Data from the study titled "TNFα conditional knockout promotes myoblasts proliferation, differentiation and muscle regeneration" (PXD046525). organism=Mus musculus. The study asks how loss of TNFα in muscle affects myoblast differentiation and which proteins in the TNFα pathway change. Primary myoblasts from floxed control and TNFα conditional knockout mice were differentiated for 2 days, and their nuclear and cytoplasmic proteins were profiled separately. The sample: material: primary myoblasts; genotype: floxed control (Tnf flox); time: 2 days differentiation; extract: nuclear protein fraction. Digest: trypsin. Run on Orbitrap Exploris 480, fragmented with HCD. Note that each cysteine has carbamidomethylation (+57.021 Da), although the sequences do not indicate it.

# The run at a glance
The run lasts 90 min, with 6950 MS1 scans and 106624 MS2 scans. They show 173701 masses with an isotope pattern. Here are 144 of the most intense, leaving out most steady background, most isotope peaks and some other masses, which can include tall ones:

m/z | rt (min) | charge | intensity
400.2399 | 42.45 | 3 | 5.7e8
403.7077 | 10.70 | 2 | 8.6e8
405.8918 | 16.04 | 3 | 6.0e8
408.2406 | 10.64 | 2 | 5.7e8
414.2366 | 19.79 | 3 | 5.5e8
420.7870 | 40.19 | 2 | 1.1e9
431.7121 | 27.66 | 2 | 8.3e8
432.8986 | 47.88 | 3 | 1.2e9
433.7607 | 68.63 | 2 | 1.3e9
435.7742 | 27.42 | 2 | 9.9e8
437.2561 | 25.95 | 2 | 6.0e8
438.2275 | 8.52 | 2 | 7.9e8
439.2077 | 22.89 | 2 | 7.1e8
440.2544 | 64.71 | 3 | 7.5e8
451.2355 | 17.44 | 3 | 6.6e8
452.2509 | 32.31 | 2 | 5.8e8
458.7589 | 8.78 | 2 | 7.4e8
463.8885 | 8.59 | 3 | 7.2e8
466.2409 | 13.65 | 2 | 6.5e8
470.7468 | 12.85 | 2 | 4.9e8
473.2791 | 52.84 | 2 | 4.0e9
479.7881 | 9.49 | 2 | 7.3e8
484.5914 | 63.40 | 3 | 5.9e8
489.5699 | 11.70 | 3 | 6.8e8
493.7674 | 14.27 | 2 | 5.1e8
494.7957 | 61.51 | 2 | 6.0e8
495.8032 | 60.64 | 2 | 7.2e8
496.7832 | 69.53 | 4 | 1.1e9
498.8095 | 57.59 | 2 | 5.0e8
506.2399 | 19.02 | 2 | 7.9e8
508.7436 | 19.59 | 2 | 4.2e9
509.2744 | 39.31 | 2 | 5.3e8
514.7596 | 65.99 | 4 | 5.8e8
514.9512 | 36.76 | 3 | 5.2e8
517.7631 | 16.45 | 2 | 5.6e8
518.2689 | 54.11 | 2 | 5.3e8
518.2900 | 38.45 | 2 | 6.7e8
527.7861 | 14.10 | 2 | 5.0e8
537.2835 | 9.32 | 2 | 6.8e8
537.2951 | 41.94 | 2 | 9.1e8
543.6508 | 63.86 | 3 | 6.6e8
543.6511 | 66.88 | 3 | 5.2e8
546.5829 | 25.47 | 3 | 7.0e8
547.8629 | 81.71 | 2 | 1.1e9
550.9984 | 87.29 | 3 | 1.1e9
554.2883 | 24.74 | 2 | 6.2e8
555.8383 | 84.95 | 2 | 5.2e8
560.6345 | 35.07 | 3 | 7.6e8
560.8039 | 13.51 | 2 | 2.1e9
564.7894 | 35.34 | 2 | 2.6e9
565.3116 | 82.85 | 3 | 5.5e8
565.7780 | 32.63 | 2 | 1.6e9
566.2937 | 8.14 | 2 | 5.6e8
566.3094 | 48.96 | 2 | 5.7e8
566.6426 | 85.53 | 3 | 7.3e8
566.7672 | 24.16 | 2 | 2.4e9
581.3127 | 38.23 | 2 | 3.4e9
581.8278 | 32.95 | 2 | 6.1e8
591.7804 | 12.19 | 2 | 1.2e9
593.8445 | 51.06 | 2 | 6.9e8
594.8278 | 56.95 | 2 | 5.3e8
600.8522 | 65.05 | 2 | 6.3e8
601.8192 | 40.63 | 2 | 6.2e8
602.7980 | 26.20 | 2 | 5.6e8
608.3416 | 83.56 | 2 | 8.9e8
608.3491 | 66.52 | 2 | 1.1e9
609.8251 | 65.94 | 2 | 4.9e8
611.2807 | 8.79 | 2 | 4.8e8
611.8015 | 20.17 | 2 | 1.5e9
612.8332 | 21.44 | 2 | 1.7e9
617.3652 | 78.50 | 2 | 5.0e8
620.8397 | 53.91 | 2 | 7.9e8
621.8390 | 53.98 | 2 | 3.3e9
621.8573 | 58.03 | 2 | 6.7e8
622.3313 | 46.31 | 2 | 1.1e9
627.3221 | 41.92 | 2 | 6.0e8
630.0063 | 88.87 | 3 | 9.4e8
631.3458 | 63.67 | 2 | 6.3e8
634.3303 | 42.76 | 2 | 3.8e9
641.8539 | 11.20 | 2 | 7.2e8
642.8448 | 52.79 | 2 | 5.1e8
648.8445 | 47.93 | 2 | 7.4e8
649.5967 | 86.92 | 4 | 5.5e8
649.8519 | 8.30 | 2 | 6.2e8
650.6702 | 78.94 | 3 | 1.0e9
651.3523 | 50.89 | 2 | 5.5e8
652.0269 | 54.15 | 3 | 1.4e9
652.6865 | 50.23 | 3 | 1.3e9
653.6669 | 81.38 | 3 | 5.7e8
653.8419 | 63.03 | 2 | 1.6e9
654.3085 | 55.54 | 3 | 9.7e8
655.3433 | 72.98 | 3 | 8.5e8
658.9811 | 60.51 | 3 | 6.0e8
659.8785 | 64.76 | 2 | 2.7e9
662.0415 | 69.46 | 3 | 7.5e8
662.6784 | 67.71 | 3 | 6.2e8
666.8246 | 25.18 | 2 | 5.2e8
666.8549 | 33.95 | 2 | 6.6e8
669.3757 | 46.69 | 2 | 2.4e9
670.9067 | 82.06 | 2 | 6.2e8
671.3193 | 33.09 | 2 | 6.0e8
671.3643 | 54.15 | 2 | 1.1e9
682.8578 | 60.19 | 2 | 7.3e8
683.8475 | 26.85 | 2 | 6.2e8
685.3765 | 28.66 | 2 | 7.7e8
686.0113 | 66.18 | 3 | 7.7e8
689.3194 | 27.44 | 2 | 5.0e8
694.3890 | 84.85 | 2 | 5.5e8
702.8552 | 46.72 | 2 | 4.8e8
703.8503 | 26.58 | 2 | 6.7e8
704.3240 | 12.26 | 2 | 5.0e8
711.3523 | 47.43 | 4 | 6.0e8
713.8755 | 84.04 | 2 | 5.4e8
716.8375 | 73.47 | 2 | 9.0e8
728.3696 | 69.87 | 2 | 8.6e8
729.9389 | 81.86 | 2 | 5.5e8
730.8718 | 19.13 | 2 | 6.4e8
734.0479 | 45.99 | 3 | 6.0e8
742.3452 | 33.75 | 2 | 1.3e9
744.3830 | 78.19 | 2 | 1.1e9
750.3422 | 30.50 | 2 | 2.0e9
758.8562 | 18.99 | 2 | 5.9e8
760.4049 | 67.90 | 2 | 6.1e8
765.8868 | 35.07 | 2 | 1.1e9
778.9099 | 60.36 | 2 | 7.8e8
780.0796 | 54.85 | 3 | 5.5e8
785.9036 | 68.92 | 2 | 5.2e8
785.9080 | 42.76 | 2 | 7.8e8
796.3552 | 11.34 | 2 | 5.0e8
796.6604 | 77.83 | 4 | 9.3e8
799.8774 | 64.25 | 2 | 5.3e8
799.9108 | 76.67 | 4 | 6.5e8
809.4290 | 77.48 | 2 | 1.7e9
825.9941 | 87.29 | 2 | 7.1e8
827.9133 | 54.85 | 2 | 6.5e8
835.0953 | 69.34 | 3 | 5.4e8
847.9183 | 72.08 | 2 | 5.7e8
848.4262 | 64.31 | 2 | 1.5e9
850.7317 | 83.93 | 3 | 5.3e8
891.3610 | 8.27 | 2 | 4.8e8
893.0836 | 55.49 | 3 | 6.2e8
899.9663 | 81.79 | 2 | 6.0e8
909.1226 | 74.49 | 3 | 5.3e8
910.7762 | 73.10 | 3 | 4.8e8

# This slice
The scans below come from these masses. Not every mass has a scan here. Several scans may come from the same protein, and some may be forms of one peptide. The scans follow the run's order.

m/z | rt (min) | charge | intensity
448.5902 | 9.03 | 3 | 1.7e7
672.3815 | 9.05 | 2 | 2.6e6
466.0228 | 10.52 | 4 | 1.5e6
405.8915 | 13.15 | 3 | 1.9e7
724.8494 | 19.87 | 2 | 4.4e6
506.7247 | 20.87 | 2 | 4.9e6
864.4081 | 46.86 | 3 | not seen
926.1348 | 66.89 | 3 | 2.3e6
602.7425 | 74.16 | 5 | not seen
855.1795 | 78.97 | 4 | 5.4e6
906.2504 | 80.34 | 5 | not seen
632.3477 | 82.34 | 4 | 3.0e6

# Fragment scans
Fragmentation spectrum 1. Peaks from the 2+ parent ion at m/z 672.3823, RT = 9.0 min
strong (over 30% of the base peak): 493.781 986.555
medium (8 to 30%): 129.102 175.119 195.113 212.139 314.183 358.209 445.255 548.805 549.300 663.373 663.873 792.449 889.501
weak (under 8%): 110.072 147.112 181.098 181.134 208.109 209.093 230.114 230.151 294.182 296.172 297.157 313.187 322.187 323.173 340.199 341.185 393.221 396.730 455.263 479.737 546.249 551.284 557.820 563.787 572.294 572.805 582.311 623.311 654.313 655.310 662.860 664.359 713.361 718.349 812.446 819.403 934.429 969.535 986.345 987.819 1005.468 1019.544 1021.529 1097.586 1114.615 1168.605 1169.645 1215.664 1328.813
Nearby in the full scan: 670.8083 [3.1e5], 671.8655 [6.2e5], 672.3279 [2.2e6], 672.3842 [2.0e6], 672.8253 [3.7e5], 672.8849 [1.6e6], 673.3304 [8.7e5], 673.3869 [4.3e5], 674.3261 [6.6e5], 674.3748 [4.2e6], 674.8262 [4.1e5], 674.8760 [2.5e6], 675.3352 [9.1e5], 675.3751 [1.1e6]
Assignments: 110.072 imm H | 175.119 y1 | 195.113 int PP | 212.139 b2-H2O | 230.114 int TQ | 230.151 b2 | 313.187 int LQA | 323.173 int QPP | 340.199 b3-H2O | 341.185 b3-NH3 | 358.209 b3 | 396.730 y7++ | 445.255 y8++ | 455.263 b4 | 493.781 y9++ | 549.300 y10-NH3++ | 582.311 y5 | 663.373 precursor-H2O++ | 663.873 precursor-NH3++ | 792.449 y7 | 889.501 y8 | 969.535 y9-NH3 | 986.555 y9 | 1097.586 y10-NH3 | 1114.615 y10 | 1169.645 b11 | 1215.664 y11
Sequences that fit:
1. KTQPPPLQAAHR [99%]
Source protein: Collagen alpha-3(VI) chain (Col6a3, E9PWQ3)

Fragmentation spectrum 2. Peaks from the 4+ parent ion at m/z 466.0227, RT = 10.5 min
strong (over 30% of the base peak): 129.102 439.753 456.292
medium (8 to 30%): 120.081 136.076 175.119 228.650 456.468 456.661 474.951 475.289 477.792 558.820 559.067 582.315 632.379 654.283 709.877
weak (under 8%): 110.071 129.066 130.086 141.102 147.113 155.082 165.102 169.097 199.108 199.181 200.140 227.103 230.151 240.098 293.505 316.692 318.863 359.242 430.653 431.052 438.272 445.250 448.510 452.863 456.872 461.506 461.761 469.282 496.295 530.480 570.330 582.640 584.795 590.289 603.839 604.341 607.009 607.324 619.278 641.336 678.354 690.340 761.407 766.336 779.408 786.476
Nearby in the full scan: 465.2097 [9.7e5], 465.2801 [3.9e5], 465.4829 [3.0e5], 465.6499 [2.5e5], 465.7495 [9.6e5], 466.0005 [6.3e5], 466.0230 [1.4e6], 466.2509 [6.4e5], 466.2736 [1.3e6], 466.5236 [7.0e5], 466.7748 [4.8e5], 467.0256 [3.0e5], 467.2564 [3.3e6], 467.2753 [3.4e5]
Assignments: 175.119 y1 | 228.650 y4++ | 240.098 b2 | 318.863 y9+++ | 359.242 y3 | 445.250 b9-H2O++ | 456.292 y4 | 461.761 precursor-NH3++++ | 469.282 y9-NH3++ | 474.951 y14+++ | 475.289 y14+++ iso1 | 477.792 y9++ | 590.289 b6-NH3 | 607.324 b6 | 678.354 b7 | 761.407 b8-H2O | 779.408 b8 | 786.476 y7
Sequences that fit:
1. [-17.0265]-QQAKPAATKPATTKPLAR [99%]
Source protein: Collagen alpha-3(VI) chain (Col6a3, E9PWQ3)

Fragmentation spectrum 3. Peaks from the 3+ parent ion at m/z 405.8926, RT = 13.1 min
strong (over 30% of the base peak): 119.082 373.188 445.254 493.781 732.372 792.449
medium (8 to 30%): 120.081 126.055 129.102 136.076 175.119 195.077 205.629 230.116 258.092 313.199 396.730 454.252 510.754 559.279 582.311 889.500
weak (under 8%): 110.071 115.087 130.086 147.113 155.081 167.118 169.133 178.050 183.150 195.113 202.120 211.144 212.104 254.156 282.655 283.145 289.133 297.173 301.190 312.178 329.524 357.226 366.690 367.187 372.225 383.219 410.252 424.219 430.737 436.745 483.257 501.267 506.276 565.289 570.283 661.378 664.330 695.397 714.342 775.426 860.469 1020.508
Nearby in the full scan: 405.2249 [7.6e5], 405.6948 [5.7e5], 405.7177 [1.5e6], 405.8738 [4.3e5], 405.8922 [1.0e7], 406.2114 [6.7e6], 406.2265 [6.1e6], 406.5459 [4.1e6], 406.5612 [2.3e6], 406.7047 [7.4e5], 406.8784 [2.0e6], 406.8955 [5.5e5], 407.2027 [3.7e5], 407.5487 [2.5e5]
Relative to scan 1, this peptide measures about 128.09 Da lighter. Recurring here: scan 1's y1, y5, y7, y7++, y8, y8++ and y9++. Shifted by that mass: scan 1's b3 to 230.116 (b2 here).
Assignments: 110.071 imm H | 167.118 int PP-CO | 175.119 y1 | 183.150 int PL-CO | 195.113 int PP | 202.120 a2 | 211.144 int PL | 212.104 b2-H2O | 230.116 b2 | 283.145 y5-NH3++ | 297.173 y8+++ | 312.178 y2 | 329.524 y9+++ | 383.219 y3 | 396.730 y7++ | 424.219 b4 | 436.745 y8-NH3++ | 445.254 y8++ | 454.252 y4 | 493.781 y9++ | 565.289 y5-NH3 | 582.311 y5 | 695.397 y6 | 775.426 y7-NH3 | 792.449 y7 | 889.500 y8
Sequences that fit:
1. TQPPPLQAAHR [99%]
Source protein: Collagen alpha-3(VI) chain (Col6a3, E9PWQ3)

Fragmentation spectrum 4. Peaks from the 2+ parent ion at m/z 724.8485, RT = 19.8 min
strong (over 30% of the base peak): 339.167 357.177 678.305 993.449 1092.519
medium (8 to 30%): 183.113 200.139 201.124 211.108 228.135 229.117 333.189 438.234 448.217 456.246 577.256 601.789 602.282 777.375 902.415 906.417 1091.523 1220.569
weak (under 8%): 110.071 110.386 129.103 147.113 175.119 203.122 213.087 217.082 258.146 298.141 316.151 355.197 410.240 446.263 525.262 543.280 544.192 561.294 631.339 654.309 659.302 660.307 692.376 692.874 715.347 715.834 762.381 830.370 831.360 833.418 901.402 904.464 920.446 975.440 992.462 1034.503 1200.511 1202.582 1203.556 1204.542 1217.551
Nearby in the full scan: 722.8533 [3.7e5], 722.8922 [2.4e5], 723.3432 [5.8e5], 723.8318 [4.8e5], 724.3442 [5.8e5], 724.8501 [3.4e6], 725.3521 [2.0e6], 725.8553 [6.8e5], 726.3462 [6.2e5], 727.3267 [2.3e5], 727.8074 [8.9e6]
Assignments: 175.119 y1 | 200.139 int VQ-CO | 201.124 a2 | 211.108 b2-H2O | 217.082 int SE | 228.135 int VQ | 229.117 b2 | 298.141 int VSE-H2O | 316.151 int VSE | 333.189 y3 | 339.167 b3-H2O | 357.177 b3 | 438.234 b4-H2O | 448.217 y4 | 456.246 b4 | 525.262 b5-H2O | 543.280 b5 | 577.256 y5 | 601.789 y11-H2O++ | 602.282 y11-NH3++ | 654.309 b6-H2O | 678.305 y6 | 715.834 precursor-H2O++ | 777.375 y7 | 906.417 y8 | 975.440 y9-H2O | 993.449 y9 | 1092.519 y10 | 1220.569 y11
Sequences that fit:
1. EVQVSEVTEN[+0.9840]SAR [99%]
Source protein: Collagen alpha-3(VI) chain (Col6a3, E9PWQ3)

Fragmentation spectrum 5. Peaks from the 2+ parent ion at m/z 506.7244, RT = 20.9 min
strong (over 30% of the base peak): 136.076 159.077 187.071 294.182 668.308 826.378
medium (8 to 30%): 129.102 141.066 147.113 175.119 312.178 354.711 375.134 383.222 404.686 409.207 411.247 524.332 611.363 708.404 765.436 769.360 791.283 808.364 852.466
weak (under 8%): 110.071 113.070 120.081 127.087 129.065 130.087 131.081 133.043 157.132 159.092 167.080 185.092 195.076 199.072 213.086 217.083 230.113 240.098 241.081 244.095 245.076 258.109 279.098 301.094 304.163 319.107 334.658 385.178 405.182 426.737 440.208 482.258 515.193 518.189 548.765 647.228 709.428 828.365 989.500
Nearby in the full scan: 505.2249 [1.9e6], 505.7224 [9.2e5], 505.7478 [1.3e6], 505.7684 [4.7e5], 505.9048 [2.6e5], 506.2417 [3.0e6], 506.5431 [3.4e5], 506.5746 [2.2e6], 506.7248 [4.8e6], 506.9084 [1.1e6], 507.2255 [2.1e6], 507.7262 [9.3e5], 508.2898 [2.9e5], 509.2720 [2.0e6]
Assignments: 120.081 imm F | 129.065 int AG | 129.102 y1-H2O | 130.087 y1-NH3 | 133.043 imm C(cam) | 147.113 y1 | 159.077 a2 | 187.071 b2 | 230.113 int AGT | 244.095 b3 | 294.182 y2 | 319.107 int GTC | 334.658 y5++ | 375.134 int CVD | 385.178 y6++ | 404.686 y7-H2O++ | 405.182 y7-NH3++ | 409.207 y3 | 440.208 y8-H2O++ | 668.308 y5 | 769.360 y6 | 808.364 y7-H2O | 826.378 y7
Sequences that fit:
1. DAGTCVDFK [99%]
Source protein: Collagen alpha-3(VI) chain (Col6a3, E9PWQ3)

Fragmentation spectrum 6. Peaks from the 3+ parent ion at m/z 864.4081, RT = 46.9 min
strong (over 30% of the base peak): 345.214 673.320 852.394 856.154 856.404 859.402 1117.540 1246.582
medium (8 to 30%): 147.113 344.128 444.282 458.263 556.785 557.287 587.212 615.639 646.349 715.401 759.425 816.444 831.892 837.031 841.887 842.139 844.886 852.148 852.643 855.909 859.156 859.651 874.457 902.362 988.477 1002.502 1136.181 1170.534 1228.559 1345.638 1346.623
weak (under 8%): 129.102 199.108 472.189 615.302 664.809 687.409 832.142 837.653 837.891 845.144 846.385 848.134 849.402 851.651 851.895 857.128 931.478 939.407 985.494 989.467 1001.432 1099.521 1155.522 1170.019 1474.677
Assignments: 129.102 y1-H2O | 147.113 y1 | 199.108 b2-NH3 | 344.128 int PMD | 345.214 y3 | 444.282 y4 | 458.263 b4 | 472.189 int PMDQ | 587.212 int PMDQD | 646.349 y6 | 664.809 y12-NH3++ | 673.320 y12++ | 687.409 a7 | 715.401 b7 | 759.425 y7 | 816.444 b8 | 874.457 y8 | 931.478 b9 | 985.494 y9-NH3 | 1002.502 y9 | 1099.521 b11-H2O | 1117.540 b11 | 1228.559 b12-H2O | 1246.582 b12 | 1345.638 y12 | 1474.677 b14
Sequences that fit:
1. SKLESGLTN[+0.9840]GEEPMDQDLSDVPTK [98%]
Source protein: Cleavage and polyadenylation specificity factor subunit 2 (Cpsf2, O35218)

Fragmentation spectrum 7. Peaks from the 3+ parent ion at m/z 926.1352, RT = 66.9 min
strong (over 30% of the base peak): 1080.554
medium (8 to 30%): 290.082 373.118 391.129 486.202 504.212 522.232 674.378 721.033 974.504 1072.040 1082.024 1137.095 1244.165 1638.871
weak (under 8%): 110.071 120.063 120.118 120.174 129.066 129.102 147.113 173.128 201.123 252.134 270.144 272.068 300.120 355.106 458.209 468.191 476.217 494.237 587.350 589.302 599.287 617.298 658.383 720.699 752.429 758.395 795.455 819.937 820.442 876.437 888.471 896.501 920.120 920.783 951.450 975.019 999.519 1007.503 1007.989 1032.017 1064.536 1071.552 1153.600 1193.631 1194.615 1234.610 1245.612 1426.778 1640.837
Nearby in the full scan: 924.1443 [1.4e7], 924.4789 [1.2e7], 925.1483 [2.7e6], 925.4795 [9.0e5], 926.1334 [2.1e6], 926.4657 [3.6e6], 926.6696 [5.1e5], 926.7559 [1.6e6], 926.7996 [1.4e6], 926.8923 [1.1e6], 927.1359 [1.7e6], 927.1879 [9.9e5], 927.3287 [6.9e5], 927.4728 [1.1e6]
Assignments: 110.071 imm H | 129.102 y1-H2O | 147.113 y1 | 272.068 b2-H2O | 290.082 b2 | 373.118 b3-H2O | 391.129 b3 | 476.217 a4 | 486.202 b4-H2O | 504.212 b4 | 522.232 int PDTAH | 587.350 y5 | 589.302 a5 | 599.287 b5-H2O | 617.298 b5 | 658.383 y6 | 795.455 y7 | 819.937 y15++ | 820.442 y15++ iso1 | 888.471 y16++ | 896.501 y8 | 920.120 precursor-H2O+++ | 974.504 y18++ | 1032.017 y19++ | 1071.552 y20-H2O++ | 1072.040 y20-NH3++ | 1080.554 y20++ | 1137.095 y21++ | 1193.631 y22++ | 1244.165 y23++ | 1426.778 y13 | 1638.871 y15
Sequences that fit:
1. ECTLLPDTAHPDAAFQLTHAAQQLK [99%]
Source protein: Integrator complex subunit 14 (Ints14, Q8R3P6)

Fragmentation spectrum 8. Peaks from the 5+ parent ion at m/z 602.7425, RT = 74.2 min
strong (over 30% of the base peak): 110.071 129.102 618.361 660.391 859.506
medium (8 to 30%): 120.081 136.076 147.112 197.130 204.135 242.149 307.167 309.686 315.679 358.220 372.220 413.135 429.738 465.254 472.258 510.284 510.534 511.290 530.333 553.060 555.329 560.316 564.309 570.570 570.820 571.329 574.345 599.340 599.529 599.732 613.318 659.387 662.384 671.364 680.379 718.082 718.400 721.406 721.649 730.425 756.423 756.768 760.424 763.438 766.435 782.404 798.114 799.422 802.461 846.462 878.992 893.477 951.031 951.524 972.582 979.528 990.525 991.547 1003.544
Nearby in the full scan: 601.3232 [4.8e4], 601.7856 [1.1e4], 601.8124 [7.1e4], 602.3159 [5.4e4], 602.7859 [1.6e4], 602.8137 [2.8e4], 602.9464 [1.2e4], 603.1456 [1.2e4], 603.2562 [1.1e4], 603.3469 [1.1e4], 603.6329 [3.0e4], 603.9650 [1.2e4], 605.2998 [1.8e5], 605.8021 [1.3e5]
Assignments: 110.071 imm H | 120.081 imm F | 129.102 y1-H2O | 147.112 y1 | 204.135 y2 | 242.149 int QI | 307.167 b5-NH3++ | 309.686 y6++ | 315.679 b5++ | 372.220 b6++ | 429.738 b7++ | 465.254 b8++ | 472.258 int PFAVG | 511.290 y15+++ | 555.329 y11++ | 564.309 b15+++ | 571.329 b10++ | 599.340 precursor-NH3^5 | 613.318 b5-NH3 | 618.361 y6 | 660.391 y13++ | 662.384 b12-H2O++ | 718.082 y21+++ | 756.423 y22+++ | 760.424 b21+++ | 766.435 y15++ | 798.114 b22+++ | 859.506 y9 | 951.031 b17++ | 972.582 y10 | 991.547 y19++
Sequences that fit:
1. KHVHQIDAVLLSHPDPLHLGALPFAVGK [99%]
Source protein: Cleavage and polyadenylation specificity factor subunit 2 (Cpsf2, O35218)

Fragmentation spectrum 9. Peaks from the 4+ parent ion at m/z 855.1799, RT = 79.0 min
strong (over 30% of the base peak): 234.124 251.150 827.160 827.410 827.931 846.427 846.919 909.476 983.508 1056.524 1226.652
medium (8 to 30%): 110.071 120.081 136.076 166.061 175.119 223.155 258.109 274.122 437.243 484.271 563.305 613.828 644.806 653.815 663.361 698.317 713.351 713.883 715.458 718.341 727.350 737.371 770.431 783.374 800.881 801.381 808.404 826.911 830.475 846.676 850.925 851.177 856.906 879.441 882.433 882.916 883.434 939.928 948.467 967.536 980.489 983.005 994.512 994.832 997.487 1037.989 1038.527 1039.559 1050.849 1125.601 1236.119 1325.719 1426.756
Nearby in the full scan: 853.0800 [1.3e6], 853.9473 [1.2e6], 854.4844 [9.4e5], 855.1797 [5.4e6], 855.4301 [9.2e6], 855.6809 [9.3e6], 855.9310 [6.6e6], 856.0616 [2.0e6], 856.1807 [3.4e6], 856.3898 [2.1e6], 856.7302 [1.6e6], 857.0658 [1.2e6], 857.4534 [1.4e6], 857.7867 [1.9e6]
Assignments: 110.071 imm H | 120.081 imm F | 136.076 imm Y | 175.119 y1 | 223.155 a2 | 251.150 b2 | 484.271 y8++ | 563.305 y10++ | 613.828 y11++ | 644.806 b11-H2O++ | 653.815 b11++ | 663.361 y12++ | 713.883 y13++ | 715.458 y6 | 718.341 b12-H2O++ | 727.350 b12++ | 770.431 y14++ | 800.881 b13++ | 801.381 b13++ iso1 | 826.911 y28++++ | 827.160 y28++++ iso1 | 827.410 y28++++ iso2 | 827.931 y15++ | 830.475 y7 | 850.925 precursor-NH3++++ | 851.177 precursor-NH3++++ iso1 | 909.476 y16++ | 939.928 b15++ | 948.467 b7 | 967.536 y8 | 983.005 y17++ | 983.508 y17++ iso1 | 1037.989 b17-H2O++ | 1125.601 y10 | 1226.652 y11 | 1325.719 y12 | 1426.756 y13
Sequences that fit:
1. LHWERPEPSSSFFYDLTVTSAHDQSLVLR [99%]
Source protein: Collagen alpha-3(VI) chain (Col6a3, E9PWQ3)
Probable second peptide in the scan: LCYVALDFEQEM[+15.9949]ATAASSSSLEK, 3+, precursor 856.07. Ions: 274.122 b2 | 737.371 y7 | 808.404 y8 | 879.441 y9 | 980.489 y10

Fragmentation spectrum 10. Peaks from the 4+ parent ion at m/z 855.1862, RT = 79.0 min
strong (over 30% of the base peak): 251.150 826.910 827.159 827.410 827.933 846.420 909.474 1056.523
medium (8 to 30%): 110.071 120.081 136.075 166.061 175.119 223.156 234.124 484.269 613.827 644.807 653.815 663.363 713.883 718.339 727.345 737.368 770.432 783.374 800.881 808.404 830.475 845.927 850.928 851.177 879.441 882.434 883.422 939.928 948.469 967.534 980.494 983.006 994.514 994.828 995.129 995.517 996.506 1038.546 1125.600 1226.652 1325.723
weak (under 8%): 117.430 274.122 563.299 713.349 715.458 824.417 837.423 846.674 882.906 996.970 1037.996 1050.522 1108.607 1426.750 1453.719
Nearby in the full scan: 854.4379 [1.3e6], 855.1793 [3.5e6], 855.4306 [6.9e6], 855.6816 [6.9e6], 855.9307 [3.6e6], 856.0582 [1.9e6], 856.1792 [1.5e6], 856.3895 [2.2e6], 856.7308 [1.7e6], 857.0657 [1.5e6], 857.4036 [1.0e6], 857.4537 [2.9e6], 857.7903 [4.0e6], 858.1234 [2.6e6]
Same precursor as scan 9 and at about the same time. Recurring here: that scan's y12++, y13, y13++, y14++, y15++, y16++, y17++ and y28++++.
Assignments: 110.071 imm H | 120.081 imm F | 136.075 imm Y | 175.119 y1 | 223.156 a2 | 251.150 b2 | 484.269 y8++ | 563.299 y10++ | 613.827 y11++ | 644.807 b11-H2O++ | 653.815 b11++ | 663.363 y12++ | 713.883 y13++ | 718.339 b12-H2O++ | 727.345 b12++ | 770.432 y14++ | 800.881 b13++ | 826.910 y28++++ | 827.159 y28++++ iso1 | 827.410 y28++++ iso2 | 827.933 y15++ | 830.475 y7 | 850.928 precursor-NH3++++ | 851.177 precursor-NH3++++ iso1 | 909.474 y16++ | 939.928 b15++ | 948.469 b7 | 967.534 y8 | 983.006 y17++ | 1037.996 b17-H2O++ | 1125.600 y10 | 1226.652 y11 | 1325.723 y12 | 1426.750 y13
Sequences that fit:
1. LHWERPEPSSSFFYDLTVTSAHDQSLVLR [90%]
Source protein: Collagen alpha-3(VI) chain (Col6a3, E9PWQ3)
Probable second peptide in the scan: LCYVALDFEQEM[+15.9949]ATAASSSSLEK, 3+, precursor 856.07. Ions: 274.122 b2 | 737.368 y7 | 808.404 y8 | 879.441 y9 | 980.494 y10

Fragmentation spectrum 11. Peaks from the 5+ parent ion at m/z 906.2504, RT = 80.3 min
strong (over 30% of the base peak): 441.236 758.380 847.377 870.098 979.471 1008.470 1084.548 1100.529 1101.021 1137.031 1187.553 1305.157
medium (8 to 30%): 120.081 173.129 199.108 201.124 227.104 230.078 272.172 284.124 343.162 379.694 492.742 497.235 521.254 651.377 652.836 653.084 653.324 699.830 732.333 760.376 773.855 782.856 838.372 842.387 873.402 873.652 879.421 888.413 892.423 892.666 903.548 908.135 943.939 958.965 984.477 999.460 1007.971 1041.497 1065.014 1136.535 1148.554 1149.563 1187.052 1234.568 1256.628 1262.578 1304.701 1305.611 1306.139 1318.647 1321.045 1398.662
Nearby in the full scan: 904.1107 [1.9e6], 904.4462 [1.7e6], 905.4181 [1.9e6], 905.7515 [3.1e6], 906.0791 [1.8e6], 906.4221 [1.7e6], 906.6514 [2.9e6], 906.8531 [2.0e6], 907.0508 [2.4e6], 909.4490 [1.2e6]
Assignments: 120.081 imm F | 173.129 a2 | 201.124 b2 | 272.172 y2 | 441.236 int PTLE | 651.377 int PTLEPL | 653.324 y17+++ | 699.830 y12++ | 732.333 b13++ | 773.855 b14-H2O++ | 782.856 b14++ | 838.372 b15-H2O++ | 847.377 b15++ | 870.098 y23+++ | 873.402 y15-H2O++ | 888.413 b8-H2O | 979.471 y8 | 1084.548 y19++ | 1148.554 b10 | 1187.553 b11-H2O | 1398.662 y12
Sequences that fit:
1. SLFGEDEKELGEETEIIPTLEPLPPHEVPGHQSVFMNEPR [90%]
Source protein: Cleavage and polyadenylation specificity factor subunit 2 (Cpsf2, O35218)

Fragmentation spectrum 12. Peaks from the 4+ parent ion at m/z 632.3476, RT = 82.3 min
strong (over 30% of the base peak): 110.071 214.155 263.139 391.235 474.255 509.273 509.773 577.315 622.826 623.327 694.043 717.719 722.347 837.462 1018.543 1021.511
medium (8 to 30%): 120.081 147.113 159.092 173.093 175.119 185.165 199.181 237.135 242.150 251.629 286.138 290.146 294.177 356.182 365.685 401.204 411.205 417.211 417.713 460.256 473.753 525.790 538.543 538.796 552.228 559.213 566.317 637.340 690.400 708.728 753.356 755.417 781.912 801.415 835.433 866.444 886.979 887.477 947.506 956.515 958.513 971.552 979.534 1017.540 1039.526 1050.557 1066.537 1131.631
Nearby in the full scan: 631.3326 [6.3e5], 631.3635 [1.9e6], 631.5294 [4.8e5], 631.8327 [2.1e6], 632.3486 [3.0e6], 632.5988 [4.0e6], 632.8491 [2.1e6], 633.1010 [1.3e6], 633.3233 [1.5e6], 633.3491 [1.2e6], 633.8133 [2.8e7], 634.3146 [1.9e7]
Assignments: 110.071 imm H | 120.081 imm F | 237.135 b2 | 242.150 int LGA | 251.629 b4++ | 263.139 y2 | 286.138 int DAV | 356.182 b3-H2O | 365.685 b6++ | 401.204 b7++ | 637.340 b17+++ | 694.043 b19+++ | 717.719 b20+++ | 755.417 b21+++ | 781.912 b14++ | 886.979 b16++ | 887.477 b16++ iso1 | 947.506 y18-H2O++ | 956.515 y18++
Sequences that fit:
1. HVHQIDAVLLSHPDPLHLGALPF [99%]
Source protein: Cleavage and polyadenylation specificity factor subunit 2 (Cpsf2, O35218)

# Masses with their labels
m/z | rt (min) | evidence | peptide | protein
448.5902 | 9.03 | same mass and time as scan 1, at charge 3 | KTQPPPLQAAHR | Col6a3
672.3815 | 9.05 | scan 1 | KTQPPPLQAAHR | Col6a3
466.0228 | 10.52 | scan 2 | [-17.0265]-QQAKPAATKPATTKPLAR | Col6a3
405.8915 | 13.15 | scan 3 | TQPPPLQAAHR | Col6a3
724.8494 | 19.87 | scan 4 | EVQVSEVTEN[+0.9840]SAR | Col6a3
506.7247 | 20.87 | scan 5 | DAGTCVDFK | Col6a3
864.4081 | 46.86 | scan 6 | SKLESGLTN[+0.9840]GEEPMDQDLSDVPTK | Cpsf2
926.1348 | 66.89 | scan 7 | ECTLLPDTAHPDAAFQLTHAAQQLK | Ints14
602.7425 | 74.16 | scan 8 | KHVHQIDAVLLSHPDPLHLGALPFAVGK | Cpsf2
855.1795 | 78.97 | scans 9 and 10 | LHWERPEPSSSFFYDLTVTSAHDQSLVLR | Col6a3
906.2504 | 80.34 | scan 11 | SLFGEDEKELGEETEIIPTLEPLPPHEVPGHQSVFMNEPR | Cpsf2
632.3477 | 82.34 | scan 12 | HVHQIDAVLLSHPDPLHLGALPF | Cpsf2

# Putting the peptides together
- Scans 1, 2, 3, 4, 5, 9 and 10: 6 peptides of Collagen alpha-3(VI) chain (Col6a3, E9PWQ3). These scans cover residues 3089-3106, 3110-3151, 3194-3205 and 3233-3241 of its 3284 residues.
- Scans 6, 8, 11 and 12: 4 peptides of Cleavage and polyadenylation specificity factor subunit 2 (Cpsf2, O35218). These scans cover residues 50-77, 498-521 and 681-720 of its 782 residues.